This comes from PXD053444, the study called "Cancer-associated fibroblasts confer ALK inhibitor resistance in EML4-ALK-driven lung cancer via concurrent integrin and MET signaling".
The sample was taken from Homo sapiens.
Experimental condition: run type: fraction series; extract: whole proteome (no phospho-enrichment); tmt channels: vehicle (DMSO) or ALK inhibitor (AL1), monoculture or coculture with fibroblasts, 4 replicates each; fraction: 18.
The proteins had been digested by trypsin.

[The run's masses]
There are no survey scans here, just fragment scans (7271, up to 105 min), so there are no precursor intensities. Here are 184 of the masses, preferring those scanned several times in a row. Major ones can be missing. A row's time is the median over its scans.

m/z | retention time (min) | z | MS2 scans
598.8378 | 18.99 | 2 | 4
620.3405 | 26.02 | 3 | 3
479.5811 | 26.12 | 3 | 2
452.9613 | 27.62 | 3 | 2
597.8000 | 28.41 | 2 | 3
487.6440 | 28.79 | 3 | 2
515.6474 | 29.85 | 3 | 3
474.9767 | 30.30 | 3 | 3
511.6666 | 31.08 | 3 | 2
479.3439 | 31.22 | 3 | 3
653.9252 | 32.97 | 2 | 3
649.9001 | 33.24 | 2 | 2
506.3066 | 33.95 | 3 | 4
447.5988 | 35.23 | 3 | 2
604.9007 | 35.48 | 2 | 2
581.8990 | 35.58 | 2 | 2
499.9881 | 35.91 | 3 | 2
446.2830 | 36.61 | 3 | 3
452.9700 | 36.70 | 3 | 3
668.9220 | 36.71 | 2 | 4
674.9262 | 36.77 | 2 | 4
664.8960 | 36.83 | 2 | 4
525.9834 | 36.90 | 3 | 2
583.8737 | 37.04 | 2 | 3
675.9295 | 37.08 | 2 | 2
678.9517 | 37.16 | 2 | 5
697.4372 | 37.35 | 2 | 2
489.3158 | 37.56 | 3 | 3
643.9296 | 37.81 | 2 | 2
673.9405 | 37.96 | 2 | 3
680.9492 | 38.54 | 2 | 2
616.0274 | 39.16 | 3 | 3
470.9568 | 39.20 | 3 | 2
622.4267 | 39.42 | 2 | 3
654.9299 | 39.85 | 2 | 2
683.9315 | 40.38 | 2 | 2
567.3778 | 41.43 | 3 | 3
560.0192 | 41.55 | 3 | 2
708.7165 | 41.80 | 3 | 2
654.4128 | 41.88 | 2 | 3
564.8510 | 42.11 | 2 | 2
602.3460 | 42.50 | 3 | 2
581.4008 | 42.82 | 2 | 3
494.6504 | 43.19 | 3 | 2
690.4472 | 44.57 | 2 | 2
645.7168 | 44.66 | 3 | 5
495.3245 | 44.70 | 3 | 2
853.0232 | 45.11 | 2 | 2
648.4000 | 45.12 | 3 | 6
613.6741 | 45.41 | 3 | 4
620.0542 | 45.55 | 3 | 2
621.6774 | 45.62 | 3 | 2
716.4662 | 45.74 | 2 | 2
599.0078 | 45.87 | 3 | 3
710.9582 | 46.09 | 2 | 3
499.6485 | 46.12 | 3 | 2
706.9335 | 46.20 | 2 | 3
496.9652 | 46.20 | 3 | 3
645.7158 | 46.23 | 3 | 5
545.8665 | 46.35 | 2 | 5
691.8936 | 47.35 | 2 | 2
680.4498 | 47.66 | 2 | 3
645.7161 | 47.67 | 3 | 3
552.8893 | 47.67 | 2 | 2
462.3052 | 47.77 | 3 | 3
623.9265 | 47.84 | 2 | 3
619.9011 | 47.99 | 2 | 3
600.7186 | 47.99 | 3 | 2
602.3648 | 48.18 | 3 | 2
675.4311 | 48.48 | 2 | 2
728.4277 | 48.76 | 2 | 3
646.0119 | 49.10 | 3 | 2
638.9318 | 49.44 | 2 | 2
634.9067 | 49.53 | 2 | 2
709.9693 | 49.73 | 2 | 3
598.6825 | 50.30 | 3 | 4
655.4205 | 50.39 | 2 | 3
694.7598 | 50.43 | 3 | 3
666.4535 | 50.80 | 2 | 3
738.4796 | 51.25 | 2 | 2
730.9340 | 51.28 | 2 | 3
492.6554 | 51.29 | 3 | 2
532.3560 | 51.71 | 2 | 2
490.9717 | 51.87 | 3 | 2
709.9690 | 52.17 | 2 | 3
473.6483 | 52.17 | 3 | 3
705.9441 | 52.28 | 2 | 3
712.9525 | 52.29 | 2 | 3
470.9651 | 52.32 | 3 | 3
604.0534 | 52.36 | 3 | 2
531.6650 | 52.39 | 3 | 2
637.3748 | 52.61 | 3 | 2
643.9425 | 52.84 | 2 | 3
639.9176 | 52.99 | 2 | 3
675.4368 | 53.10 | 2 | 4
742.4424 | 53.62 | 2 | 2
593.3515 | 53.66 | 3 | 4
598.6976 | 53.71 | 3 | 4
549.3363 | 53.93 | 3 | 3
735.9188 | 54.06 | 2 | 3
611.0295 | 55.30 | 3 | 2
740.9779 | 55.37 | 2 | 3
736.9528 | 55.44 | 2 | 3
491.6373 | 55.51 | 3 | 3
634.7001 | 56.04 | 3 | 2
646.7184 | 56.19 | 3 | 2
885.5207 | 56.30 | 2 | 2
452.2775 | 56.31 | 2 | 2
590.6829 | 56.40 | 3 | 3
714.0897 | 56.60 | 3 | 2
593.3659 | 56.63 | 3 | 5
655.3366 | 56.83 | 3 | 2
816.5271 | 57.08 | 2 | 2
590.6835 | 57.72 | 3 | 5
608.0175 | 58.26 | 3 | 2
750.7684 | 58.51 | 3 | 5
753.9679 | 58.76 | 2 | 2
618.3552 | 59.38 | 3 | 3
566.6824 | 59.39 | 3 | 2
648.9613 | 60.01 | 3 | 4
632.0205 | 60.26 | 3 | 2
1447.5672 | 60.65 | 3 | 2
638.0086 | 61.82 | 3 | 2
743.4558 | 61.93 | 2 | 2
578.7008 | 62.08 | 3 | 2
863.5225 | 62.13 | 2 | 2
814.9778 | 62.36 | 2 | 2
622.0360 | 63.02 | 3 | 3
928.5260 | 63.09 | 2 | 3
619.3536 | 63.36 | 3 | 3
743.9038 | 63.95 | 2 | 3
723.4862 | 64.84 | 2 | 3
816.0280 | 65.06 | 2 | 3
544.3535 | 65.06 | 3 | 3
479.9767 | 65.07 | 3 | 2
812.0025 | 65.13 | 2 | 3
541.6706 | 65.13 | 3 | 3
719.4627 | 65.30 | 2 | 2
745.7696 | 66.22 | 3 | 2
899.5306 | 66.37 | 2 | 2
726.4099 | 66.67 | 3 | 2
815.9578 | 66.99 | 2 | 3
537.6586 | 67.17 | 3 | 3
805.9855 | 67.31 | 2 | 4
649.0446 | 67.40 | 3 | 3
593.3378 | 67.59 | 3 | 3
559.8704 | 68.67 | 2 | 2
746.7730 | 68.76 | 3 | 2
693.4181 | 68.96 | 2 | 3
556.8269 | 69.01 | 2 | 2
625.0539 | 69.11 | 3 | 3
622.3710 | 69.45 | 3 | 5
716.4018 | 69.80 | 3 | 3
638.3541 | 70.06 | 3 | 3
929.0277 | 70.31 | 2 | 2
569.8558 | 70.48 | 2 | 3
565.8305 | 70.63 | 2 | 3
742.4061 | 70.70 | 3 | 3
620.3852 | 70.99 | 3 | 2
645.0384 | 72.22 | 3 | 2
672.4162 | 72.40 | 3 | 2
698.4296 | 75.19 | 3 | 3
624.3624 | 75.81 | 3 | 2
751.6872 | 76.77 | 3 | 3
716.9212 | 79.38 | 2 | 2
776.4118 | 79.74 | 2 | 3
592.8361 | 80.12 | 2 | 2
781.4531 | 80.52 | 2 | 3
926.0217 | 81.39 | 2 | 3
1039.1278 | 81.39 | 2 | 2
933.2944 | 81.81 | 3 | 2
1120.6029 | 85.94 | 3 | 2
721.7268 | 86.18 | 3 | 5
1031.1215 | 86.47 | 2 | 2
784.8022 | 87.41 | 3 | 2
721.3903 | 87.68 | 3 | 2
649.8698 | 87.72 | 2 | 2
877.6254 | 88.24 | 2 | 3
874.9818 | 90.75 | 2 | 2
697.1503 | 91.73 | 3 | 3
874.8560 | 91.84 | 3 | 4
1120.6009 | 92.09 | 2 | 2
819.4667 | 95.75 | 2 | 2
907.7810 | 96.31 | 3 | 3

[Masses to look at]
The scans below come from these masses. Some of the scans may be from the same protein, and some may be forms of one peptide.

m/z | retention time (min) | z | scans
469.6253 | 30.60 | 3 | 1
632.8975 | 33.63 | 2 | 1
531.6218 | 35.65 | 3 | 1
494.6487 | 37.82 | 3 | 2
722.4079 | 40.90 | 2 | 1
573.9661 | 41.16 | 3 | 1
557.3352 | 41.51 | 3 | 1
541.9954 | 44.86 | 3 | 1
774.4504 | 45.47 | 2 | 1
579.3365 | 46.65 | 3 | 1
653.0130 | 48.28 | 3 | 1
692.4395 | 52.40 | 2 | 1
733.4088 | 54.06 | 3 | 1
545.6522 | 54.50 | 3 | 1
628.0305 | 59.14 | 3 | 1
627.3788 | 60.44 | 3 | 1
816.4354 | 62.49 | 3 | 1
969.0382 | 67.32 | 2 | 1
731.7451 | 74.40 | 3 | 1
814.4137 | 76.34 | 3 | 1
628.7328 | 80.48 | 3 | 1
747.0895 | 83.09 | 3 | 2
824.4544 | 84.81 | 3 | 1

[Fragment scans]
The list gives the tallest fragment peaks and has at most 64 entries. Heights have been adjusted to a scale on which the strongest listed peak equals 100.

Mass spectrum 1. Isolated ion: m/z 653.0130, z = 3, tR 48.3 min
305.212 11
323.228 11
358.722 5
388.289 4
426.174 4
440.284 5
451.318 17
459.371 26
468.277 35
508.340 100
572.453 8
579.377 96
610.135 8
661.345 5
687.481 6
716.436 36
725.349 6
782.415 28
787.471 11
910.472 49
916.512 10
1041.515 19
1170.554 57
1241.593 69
Best match: (tmtpro)-YWQQMEAHAGK(tmtpro)
Confidence in the match: 99%
What each peak is: 451.318: y1; 508.340: y2; 579.377: y3; 716.436: y4; 358.722: y4++; 787.471: y5; 916.512: y6; 468.277: b1; 782.415: b3; 910.472: b4; 1041.515: b5; 1170.554: b6; 1241.593: b7; 725.349: b9++; 440.284: a1; 305.212: tag ion

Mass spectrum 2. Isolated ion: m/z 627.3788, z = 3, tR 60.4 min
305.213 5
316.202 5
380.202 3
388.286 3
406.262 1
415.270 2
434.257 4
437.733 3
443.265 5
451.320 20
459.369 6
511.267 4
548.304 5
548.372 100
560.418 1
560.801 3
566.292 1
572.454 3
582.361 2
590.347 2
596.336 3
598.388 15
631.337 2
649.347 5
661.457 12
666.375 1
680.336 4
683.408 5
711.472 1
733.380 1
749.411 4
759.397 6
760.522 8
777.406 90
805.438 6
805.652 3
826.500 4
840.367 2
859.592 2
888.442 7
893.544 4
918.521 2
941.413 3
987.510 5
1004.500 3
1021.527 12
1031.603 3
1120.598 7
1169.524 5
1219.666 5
Best match: (tmtpro)-ENTQPFVVLPK(tmtpro)
Confidence in the match: 99%
What each peak is: 451.320: y1; 548.372: y2; 661.457: y3; 760.522: y4; 859.592: y5; 434.257: b1; 548.304: b2; 649.347: b3; 777.406: b4; 1021.527: b6; 1120.598: b7; 1219.666: b8; 631.337: b3-H2O; 759.397: b4-H2O; 1004.500: b6-NH3; 406.262: a1; 749.411: a4; 443.265: internal-PFVV; 305.213: tag ion

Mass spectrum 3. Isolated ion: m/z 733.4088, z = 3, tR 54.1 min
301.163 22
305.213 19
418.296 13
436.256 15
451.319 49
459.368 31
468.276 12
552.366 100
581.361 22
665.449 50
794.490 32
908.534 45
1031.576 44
Best match: (tmtpro)-YLHEALMQNEITK(tmtpro)
Confidence in the match: 99%
What each peak is: 451.319: y1; 552.366: y2; 665.449: y3; 794.490: y4; 908.534: y5; 468.276: b1; 581.361: b2; 1031.576: b6; 305.213: tag ion

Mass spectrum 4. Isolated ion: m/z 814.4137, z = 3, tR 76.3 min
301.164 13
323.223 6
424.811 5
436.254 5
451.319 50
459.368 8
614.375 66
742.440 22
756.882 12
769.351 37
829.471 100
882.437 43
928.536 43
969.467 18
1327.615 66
Best match: (tmtpro)-MDSMLSSEAAWVSQYK(tmtpro)
Confidence in the match: 99%
What each peak is: 451.319: y1; 614.375: y2; 742.440: y3; 829.471: y4; 928.536: y5; 436.254: b1; 769.351: b4; 882.437: b5; 969.467: b6; 1327.615: b10

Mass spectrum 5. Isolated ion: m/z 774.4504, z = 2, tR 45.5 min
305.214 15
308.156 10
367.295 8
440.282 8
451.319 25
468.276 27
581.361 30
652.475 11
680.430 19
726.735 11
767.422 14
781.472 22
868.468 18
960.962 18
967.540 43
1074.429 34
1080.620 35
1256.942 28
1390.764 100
Best match: (tmtpro)-YIVTGSGDK(tmtpro)
Confidence in the match: 99%
What each peak is: 451.319: y1; 767.422: y5; 868.468: y6; 967.540: y7; 1080.620: y8; 468.276: b1; 581.361: b2; 680.430: b3; 781.472: b4; 440.282: a1; 305.214: tag ion

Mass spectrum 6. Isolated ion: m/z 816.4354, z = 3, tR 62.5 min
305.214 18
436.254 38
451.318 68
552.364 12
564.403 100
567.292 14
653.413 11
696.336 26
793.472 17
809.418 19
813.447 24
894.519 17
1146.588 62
Best match: (tmtpro)-MMEIMTREVQTNDLK(tmtpro)
Confidence in the match: 99%
What each peak is: 451.318: y1; 564.403: y2; 793.472: y4; 894.519: y5; 436.254: b1; 567.292: b2; 696.336: b3; 809.418: b4; 305.214: tag ion

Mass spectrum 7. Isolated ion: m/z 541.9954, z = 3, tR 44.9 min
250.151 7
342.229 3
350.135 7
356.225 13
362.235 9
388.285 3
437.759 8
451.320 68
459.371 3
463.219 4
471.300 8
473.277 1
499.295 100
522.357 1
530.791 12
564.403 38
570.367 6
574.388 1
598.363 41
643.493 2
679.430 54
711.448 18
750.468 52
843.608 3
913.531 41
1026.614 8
Best match: (tmtpro)-GHVLYADIK(tmtpro)
Confidence in the match: 99%
What each peak is: 451.320: y1; 564.403: y2; 679.430: y3; 750.468: y4; 913.531: y5; 1026.614: y6; 362.235: b1; 499.295: b2; 250.151: b2++; 598.363: b3; 711.448: b4; 356.225: b4++; 437.759: b5++; 473.277: b6++; 530.791: b7++; 471.300: a2; 570.367: a3; 350.135: internal-YAD; 463.219: internal-LYAD

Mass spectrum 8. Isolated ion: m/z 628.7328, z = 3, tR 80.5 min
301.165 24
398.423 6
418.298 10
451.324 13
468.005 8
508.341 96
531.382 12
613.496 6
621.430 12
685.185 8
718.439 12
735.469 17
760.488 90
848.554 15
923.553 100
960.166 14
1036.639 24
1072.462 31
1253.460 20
Best match: (tmtpro)-LLTQYILNLGK(tmtpro)
Confidence in the match: 99%
What each peak is: 451.324: y1; 508.341: y2; 621.430: y3; 735.469: y4; 848.554: y5; 418.298: b1; 531.382: b2; 760.488: b4; 923.553: b5; 1036.639: b6; 718.439: y4-NH3

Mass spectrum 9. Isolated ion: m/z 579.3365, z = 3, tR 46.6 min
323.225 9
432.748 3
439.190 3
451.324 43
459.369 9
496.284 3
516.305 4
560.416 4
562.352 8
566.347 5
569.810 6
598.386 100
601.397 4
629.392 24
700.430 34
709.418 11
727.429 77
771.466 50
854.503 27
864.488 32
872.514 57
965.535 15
Best match: (tmtpro)-NPLAATHEFK(tmtpro)
Confidence in the match: 99%
What each peak is: 451.324: y1; 598.386: y2; 727.429: y3; 864.488: y4; 432.748: y4++; 965.535: y5; 516.305: b2; 629.392: b3; 700.430: b4; 771.466: b5; 872.514: b6; 569.810: b8++; 709.418: y3-H2O; 854.503: b6-H2O; 496.284: b7-H2O++; 601.397: a3; 439.190: internal-ATHE

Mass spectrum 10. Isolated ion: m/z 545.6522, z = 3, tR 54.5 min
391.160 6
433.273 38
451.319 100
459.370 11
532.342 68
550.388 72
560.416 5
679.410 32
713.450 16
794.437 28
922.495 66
Best match: (tmtpro)-QVFDQYVK(tmtpro)
Confidence in the match: 99%
What each peak is: 451.319: y1; 550.388: y2; 713.450: y3; 433.273: b1; 532.342: b2; 679.410: b3; 794.437: b4; 922.495: b5; 391.160: internal-FDQ

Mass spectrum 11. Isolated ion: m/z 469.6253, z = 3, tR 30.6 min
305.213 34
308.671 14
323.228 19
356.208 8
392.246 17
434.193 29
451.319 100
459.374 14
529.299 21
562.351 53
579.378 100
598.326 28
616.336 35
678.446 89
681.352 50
Best match: (tmtpro)-SHSIVQK(tmtpro)
Confidence in the match: 99%
What each peak is: 451.319: y1; 579.378: y2; 678.446: y3; 392.246: b1; 529.299: b2; 616.336: b3; 308.671: b3++; 562.351: y2-NH3; 598.326: b3-H2O; 356.208: b4-H2O++; 305.213: tag ion

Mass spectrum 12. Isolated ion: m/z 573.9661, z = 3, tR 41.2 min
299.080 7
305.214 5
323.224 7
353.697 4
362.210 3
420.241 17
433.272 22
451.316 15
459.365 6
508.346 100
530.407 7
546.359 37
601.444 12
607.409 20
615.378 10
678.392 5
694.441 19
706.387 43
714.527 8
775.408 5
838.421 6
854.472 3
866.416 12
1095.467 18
Best match: (tmtpro)-QLC(cam)C(cam)C(cam)SVGK(tmtpro)
Confidence in the match: 99%
What each peak is: 451.316: y1; 508.346: y2; 607.409: y3; 694.441: y4; 854.472: y5; 433.272: b1; 546.359: b2; 706.387: b3; 866.416: b4; 1095.467: b6-H2O; 678.392: a3; 838.421: a4; 305.214: tag ion

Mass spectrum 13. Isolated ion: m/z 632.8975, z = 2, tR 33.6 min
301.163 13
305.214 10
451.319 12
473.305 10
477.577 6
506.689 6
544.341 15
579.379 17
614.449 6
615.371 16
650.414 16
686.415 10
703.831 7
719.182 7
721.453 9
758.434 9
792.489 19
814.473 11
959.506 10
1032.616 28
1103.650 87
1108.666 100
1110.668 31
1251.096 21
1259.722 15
Best match: (tmtpro)-PAAAAGAK(tmtpro)
Confidence in the match: 85%
Lower-ranked matches: something unlisted - 15%
What each peak is: 451.319: y1; 579.379: y3; 650.414: y4; 721.453: y5; 792.489: y6; 473.305: b2; 544.341: b3; 686.415: b5; 814.473: b7; 305.214: tag ion

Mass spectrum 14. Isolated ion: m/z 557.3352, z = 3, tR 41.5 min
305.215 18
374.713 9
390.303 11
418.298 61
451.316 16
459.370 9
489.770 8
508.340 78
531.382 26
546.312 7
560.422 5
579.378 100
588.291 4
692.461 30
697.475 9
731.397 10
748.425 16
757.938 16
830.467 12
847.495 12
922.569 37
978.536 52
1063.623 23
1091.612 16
Best match: (tmtpro)-RATDVMIAGK(tmtpro)
Confidence in the match: 99%
What each peak is: 451.316: y1; 508.340: y2; 579.378: y3; 692.461: y4; 922.569: y6; 748.425: b4; 374.713: b4++; 847.495: b5; 978.536: b6; 489.770: b6++; 1091.612: b7; 546.312: b7++; 731.397: b4-NH3; 830.467: b5-NH3; 1063.623: a7; 305.215: tag ion

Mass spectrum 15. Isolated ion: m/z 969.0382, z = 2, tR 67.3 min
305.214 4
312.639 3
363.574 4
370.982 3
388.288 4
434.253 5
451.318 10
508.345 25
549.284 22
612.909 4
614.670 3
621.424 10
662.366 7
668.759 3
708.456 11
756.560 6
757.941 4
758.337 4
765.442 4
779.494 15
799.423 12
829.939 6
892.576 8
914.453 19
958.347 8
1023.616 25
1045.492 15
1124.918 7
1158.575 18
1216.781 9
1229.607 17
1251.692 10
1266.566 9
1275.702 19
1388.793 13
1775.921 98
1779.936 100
Best match: (tmtpro)-EDLHDMLASLGK(tmtpro)
Confidence in the match: 99%
What each peak is: 451.318: y1; 508.345: y2; 621.424: y3; 708.456: y4; 779.494: y5; 892.576: y6; 1023.616: y7; 1275.702: y9; 1388.793: y10; 434.253: b1; 549.284: b2; 662.366: b3; 799.423: b4; 914.453: b5; 1045.492: b6; 1158.575: b7; 1229.607: b8; 305.214: tag ion

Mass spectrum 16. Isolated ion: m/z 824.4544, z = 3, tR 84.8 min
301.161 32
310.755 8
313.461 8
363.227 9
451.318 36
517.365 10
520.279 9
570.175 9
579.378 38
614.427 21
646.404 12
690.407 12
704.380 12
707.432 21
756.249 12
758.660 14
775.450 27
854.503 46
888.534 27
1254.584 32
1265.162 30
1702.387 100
Best match: (tmtpro)-LVEEIEQMNNLFQQK(tmtpro)
Confidence in the match: 99%
What each peak is: 451.318: y1; 579.378: y2; 707.432: y3; 854.503: y4; 517.365: b2; 646.404: b3; 775.450: b4; 888.534: b5; 690.407: y3-NH3

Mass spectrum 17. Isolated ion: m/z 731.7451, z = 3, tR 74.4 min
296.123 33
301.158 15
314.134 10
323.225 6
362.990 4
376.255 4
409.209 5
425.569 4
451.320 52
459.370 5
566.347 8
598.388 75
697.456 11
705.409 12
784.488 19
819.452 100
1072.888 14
Best match: (tmtpro)-ASELNPESIYSVFK(tmtpro) isolated at M+1
Confidence in the match: 99%
What each peak is: 451.320: y1; 598.388: y2; 697.456: y3; 784.488: y4; 376.255: b1; 705.409: b4; 819.452: b5; 296.123: internal-PES-H2O; 314.134: internal-PES

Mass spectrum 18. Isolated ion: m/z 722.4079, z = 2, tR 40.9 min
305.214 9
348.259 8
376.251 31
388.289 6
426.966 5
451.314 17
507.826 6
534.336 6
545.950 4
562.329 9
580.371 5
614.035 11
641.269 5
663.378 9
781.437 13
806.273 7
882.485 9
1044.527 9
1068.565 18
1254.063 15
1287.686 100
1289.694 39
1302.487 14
Best match: (tmtpro)-AWTNSEK(tmtpro)
Confidence in the match: 99%
What each peak is: 781.437: y4; 882.485: y5; 1068.565: y6; 376.251: b1; 562.329: b2; 663.378: b3; 348.259: a1; 534.336: a2; 305.214: tag ion

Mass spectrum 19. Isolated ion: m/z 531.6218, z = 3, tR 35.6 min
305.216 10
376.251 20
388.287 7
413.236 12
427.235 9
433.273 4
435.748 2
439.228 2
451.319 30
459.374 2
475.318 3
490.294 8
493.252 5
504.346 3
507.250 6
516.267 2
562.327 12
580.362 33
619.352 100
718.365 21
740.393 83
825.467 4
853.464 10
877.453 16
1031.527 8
Best match: (tmtpro)-AWGPHC(cam)EK(tmtpro)
Confidence in the match: 99%
What each peak is: 451.319: y1; 580.362: y2; 740.393: y3; 877.453: y4; 439.228: y4++; 1031.527: y6; 516.267: y6++; 376.251: b1; 562.327: b2; 619.352: b3; 853.464: b5; 427.235: b5++; 507.250: b6++; 825.467: a5; 305.216: tag ion

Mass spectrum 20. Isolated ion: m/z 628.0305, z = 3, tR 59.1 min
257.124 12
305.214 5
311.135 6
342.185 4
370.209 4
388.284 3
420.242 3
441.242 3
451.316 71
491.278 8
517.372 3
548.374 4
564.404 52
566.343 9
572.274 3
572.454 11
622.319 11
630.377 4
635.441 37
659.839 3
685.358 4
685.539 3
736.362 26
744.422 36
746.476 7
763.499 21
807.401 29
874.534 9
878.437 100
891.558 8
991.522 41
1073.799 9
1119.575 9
Best match: (tmtpro)-DAMNAAIQQAIK(tmtpro)
Confidence in the match: 99%
What each peak is: 451.316: y1; 564.404: y2; 635.441: y3; 763.499: y4; 891.558: y5; 420.242: b1; 491.278: b2; 622.319: b3; 736.362: b4; 807.401: b5; 878.437: b6; 991.522: b7; 1119.575: b8; 746.476: y4-NH3; 874.534: y5-NH3; 257.124: internal-QQ; 370.209: internal-IQQ; 305.214: tag ion

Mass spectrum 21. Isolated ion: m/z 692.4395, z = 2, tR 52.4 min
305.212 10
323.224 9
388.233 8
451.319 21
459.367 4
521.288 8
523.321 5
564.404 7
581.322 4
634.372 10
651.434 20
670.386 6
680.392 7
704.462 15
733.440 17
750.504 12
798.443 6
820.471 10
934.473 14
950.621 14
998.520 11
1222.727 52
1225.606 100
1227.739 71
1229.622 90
Best match: (tmtpro)-ESIVSLK(tmtpro)
Confidence in the match: 99%
What each peak is: 451.319: y1; 564.404: y2; 651.434: y3; 750.504: y4; 950.621: y6; 521.288: b2; 634.372: b3; 733.440: b4; 820.471: b5; 305.212: tag ion

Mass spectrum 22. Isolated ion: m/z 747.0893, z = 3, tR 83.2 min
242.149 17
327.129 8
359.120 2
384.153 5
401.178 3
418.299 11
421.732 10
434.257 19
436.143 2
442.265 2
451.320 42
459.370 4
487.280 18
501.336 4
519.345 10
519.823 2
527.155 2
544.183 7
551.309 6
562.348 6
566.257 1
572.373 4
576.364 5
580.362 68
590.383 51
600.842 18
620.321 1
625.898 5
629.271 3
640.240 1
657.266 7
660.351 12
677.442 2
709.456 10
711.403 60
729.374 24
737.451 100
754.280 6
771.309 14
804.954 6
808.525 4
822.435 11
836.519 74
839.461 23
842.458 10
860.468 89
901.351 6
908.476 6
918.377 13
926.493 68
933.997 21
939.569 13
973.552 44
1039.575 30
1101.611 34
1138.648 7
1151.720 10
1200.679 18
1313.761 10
Best match: (tmtpro)-EPESILQVLSQMEK(tmtpro)
Confidence in the match: 99%
What each peak is: 451.320: y1; 580.362: y2; 711.403: y3; 839.461: y4; 926.493: y5; 1039.575: y6; 1138.648: y7; 434.257: b1; 660.351: b3; 860.468: b5; 973.552: b6; 1101.611: b7; 1200.679: b8; 1313.761: b9; 562.348: y2-H2O; 822.435: y4-NH3; 908.476: y5-H2O; 729.374: b4-H2O; 842.458: b5-H2O; 242.149: internal-LQ; 442.265: internal-SILQ

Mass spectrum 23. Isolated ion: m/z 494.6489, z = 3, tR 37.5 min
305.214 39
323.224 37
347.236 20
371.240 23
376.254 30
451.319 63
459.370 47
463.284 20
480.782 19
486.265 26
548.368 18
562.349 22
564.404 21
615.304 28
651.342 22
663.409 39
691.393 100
Best match: (tmtpro)-ASVEARLK(tmtpro)
Confidence in the match: 95%
What each peak is: 451.319: y1; 564.404: y2; 376.254: b1; 463.284: b2; 562.349: b3; 691.393: b4; 305.214: tag ion

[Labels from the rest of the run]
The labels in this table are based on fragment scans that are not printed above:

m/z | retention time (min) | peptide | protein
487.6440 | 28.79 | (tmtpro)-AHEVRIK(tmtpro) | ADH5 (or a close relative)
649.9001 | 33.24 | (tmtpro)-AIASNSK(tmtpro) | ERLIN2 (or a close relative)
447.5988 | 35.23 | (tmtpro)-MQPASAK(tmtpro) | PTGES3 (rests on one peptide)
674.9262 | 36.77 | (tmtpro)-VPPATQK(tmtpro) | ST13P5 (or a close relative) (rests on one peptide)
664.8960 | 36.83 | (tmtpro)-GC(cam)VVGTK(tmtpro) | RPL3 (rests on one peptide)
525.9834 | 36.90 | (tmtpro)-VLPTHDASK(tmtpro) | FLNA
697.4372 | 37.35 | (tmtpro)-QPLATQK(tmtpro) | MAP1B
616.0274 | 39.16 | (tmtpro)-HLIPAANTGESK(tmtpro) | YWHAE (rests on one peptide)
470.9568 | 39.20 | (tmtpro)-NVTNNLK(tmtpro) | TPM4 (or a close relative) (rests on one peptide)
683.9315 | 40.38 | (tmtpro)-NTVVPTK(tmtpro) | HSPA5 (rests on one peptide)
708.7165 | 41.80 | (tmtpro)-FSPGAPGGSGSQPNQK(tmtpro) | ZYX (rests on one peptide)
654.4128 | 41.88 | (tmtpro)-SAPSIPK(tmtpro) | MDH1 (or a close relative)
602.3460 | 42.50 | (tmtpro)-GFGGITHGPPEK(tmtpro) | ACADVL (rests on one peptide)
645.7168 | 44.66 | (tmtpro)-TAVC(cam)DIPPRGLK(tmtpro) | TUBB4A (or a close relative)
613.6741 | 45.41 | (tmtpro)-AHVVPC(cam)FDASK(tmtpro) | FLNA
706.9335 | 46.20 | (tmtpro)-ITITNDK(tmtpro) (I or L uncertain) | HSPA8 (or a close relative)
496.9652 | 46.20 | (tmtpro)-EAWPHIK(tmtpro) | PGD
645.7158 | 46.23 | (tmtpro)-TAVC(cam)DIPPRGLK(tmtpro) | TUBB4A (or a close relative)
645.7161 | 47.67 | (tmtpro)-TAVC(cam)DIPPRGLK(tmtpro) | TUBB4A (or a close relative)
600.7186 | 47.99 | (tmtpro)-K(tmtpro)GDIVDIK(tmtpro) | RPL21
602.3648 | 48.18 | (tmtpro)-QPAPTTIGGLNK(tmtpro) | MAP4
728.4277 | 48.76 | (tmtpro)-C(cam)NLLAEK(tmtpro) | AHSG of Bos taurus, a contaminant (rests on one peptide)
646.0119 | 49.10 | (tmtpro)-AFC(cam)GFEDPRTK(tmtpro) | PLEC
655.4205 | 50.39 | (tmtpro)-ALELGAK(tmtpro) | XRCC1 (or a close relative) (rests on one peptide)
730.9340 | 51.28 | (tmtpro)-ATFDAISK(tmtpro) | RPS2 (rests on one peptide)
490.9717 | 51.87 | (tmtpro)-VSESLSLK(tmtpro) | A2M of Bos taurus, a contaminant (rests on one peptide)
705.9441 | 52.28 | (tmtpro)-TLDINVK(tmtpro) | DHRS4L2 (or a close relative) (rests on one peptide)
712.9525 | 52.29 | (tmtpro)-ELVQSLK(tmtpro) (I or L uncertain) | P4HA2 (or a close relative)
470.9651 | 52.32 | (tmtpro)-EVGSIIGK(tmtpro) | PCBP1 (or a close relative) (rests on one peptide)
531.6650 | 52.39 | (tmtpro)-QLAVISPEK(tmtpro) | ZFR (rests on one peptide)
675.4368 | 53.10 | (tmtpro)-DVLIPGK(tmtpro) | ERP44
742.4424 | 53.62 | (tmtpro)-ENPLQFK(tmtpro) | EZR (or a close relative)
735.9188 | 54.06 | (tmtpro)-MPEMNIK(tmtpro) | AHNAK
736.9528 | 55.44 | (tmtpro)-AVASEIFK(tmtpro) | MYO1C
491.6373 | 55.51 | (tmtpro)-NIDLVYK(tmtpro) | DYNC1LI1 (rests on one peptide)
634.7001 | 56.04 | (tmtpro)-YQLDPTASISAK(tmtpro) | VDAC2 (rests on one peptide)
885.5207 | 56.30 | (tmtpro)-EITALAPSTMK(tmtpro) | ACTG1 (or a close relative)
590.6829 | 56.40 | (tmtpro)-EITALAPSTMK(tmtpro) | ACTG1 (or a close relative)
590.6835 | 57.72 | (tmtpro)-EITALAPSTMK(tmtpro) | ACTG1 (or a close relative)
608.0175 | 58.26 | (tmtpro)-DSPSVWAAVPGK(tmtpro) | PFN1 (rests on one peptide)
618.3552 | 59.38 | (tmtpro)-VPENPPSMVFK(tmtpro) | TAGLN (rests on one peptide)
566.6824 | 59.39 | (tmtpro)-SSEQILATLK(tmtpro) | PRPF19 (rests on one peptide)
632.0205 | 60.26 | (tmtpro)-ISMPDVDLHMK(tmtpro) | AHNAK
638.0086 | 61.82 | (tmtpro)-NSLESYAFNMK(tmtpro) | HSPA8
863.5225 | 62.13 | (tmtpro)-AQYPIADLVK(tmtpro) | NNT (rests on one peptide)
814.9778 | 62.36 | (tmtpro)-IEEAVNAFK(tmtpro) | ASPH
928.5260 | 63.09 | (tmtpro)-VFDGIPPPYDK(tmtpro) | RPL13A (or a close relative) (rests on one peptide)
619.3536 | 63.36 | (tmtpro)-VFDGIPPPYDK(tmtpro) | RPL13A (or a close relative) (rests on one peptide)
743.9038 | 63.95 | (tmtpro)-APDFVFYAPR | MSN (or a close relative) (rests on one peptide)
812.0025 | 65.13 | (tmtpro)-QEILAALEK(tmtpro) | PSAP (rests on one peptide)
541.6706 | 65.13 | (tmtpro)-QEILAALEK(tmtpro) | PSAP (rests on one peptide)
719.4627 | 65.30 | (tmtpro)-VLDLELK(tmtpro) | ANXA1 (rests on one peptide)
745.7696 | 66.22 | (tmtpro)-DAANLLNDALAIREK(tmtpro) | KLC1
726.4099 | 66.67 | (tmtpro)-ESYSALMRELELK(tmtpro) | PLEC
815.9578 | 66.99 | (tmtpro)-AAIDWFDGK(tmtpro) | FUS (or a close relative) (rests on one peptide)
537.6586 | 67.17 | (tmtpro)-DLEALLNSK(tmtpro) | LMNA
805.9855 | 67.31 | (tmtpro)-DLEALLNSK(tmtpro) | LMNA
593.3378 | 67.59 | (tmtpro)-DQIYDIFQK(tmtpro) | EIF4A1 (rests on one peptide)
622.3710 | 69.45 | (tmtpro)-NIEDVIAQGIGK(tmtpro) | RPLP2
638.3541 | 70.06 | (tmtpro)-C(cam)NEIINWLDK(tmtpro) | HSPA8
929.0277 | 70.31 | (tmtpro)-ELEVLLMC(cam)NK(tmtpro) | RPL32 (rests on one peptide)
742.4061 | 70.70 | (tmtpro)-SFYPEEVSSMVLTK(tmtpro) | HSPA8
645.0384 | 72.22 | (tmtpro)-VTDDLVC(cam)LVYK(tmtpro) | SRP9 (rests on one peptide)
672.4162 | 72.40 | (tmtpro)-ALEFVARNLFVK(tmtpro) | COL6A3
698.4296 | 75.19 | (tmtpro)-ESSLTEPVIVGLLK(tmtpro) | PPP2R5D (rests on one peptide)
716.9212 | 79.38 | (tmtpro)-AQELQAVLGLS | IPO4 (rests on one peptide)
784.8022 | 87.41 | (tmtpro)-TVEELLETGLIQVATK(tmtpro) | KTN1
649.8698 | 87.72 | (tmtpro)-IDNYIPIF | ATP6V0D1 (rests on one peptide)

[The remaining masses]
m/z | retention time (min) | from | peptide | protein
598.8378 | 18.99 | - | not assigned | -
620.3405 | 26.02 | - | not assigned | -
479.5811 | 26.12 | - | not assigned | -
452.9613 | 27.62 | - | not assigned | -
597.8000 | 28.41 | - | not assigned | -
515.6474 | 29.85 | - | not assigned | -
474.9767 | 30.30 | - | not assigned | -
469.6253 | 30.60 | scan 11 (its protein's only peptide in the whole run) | (tmtpro)-SHSIVQK(tmtpro) | ITPR1 (rests on one peptide)
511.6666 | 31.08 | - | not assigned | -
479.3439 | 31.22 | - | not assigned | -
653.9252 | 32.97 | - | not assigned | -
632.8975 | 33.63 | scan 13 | (tmtpro)-PAAAAGAK(tmtpro) | -
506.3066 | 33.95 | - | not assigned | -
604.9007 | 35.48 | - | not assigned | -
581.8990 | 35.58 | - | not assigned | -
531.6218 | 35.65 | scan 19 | (tmtpro)-AWGPHC(cam)EK(tmtpro) | LTBP1
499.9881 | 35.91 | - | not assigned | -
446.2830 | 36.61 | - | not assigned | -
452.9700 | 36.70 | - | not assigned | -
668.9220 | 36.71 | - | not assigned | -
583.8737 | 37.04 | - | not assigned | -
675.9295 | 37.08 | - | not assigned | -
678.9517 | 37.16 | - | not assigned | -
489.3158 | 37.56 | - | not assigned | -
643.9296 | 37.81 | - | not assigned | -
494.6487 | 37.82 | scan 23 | (tmtpro)-ASVEARLK(tmtpro) | EXOC3
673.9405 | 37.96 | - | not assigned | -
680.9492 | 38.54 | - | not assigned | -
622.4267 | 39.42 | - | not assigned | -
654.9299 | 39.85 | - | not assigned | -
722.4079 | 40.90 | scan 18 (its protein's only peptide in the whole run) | (tmtpro)-AWTNSEK(tmtpro) | SERPINB8 (rests on one peptide)
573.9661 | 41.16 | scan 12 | (tmtpro)-QLC(cam)C(cam)C(cam)SVGK(tmtpro) | LTBP1 (or a close relative)
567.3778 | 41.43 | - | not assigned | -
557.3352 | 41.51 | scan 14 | (tmtpro)-RATDVMIAGK(tmtpro) | AHCY
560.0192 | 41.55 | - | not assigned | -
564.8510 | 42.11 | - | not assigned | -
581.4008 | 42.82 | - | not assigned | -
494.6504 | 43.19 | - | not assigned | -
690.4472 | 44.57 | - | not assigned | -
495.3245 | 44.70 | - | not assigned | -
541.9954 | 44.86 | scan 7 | (tmtpro)-GHVLYADIK(tmtpro) | HNRNPM
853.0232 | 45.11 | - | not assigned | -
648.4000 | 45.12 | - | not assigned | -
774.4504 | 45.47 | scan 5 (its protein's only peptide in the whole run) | (tmtpro)-YIVTGSGDK(tmtpro) | TLE1 (or a close relative) (rests on one peptide)
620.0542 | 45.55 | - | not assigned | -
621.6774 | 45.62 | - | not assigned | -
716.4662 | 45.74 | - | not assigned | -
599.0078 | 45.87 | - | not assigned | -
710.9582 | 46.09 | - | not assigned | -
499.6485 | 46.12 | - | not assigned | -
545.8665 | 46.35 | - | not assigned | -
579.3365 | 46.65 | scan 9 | (tmtpro)-NPLAATHEFK(tmtpro) | ZC3H7B
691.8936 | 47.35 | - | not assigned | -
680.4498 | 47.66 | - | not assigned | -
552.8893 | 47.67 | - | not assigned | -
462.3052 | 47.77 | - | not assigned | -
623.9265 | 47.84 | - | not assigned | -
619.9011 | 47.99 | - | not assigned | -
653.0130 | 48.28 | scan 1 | (tmtpro)-YWQQMEAHAGK(tmtpro) | ZC3H7B
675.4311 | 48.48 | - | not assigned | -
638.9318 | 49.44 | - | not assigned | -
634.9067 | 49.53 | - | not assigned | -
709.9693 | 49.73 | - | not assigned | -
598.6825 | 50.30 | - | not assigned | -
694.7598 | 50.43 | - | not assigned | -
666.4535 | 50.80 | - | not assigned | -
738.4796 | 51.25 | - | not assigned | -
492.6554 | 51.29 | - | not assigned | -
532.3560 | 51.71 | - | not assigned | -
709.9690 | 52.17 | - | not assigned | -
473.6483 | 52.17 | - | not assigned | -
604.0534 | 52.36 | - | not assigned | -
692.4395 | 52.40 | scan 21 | (tmtpro)-ESIVSLK(tmtpro) | EXOC3
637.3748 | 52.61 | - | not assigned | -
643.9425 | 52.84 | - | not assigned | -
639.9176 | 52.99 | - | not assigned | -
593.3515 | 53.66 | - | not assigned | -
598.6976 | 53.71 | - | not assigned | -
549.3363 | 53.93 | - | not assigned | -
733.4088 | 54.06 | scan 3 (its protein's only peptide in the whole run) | (tmtpro)-YLHEALMQNEITK(tmtpro) | SACS (rests on one peptide)
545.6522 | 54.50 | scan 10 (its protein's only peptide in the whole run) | (tmtpro)-QVFDQYVK(tmtpro) | TCERG1 (rests on one peptide)
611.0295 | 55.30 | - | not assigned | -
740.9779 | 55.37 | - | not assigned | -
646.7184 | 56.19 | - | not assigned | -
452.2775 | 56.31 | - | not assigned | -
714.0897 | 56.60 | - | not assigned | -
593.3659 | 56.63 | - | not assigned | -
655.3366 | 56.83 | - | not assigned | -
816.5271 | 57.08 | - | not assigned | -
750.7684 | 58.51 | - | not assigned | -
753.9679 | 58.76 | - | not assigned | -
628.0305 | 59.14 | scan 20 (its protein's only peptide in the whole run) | (tmtpro)-DAMNAAIQQAIK(tmtpro) | ZNF622 (rests on one peptide)
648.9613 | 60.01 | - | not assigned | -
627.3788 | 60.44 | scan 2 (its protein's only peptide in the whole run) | (tmtpro)-ENTQPFVVLPK(tmtpro) | NIBAN1 (rests on one peptide)
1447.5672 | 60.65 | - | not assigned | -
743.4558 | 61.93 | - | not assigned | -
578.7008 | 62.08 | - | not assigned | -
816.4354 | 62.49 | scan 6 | (tmtpro)-MMEIMTREVQTNDLK(tmtpro) | RPS3A
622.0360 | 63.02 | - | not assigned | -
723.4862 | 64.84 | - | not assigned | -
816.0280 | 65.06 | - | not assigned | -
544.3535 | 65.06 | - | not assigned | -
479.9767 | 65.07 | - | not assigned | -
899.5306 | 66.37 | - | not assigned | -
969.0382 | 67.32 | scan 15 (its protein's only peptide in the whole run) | (tmtpro)-EDLHDMLASLGK(tmtpro) | MYL12A (or a close relative) (rests on one peptide)
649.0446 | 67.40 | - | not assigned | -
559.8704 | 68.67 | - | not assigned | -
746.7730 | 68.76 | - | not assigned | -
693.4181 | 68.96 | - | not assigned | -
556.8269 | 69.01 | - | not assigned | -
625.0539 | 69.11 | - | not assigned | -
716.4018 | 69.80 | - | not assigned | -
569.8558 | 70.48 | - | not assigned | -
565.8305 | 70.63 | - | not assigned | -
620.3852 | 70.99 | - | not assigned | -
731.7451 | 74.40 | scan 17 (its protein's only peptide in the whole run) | (tmtpro)-ASELNPESIYSVFK(tmtpro) isolated at M+1 | SKIC3 (rests on one peptide)
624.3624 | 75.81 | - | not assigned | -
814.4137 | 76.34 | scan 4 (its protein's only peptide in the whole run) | (tmtpro)-MDSMLSSEAAWVSQYK(tmtpro) | RINT1 (rests on one peptide)
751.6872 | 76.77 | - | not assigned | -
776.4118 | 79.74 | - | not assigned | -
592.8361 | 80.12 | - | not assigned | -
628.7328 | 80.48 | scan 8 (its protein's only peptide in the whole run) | (tmtpro)-LLTQYILNLGK(tmtpro) | AP3B1 (rests on one peptide)
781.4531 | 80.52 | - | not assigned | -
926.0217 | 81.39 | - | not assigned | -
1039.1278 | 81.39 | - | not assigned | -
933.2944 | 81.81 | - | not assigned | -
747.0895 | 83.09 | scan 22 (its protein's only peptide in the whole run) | (tmtpro)-EPESILQVLSQMEK(tmtpro) | GOT1 (rests on one peptide)
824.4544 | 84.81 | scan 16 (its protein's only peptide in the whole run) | (tmtpro)-LVEEIEQMNNLFQQK(tmtpro) | TP53BP2 (rests on one peptide)
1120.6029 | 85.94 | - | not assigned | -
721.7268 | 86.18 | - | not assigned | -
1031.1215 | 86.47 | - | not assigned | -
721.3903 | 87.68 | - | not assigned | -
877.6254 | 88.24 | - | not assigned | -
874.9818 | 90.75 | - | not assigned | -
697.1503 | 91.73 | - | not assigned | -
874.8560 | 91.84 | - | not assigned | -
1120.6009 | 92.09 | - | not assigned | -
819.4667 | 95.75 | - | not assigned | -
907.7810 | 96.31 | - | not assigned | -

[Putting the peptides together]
- Scans 1 and 9: 2 peptides of Zinc finger CCCH domain-containing protein 7B (ZC3H7B, Q9UGR2). These scans cover residues 413-422 and 663-673 of its 977 residues.
- Scans 12 and 19: 2 peptides of Latent-transforming growth factor beta-binding protein 1 (LTBP1, Q14766). These scans cover residues 700-716 of its 1721 residues. 1 of the peptides could also come from a close relative.
- Scans 21 and 23: 2 peptides of Exocyst complex component 3 (EXOC3, O60645). These scans cover residues 41-48 and 502-508 of its 745 residues.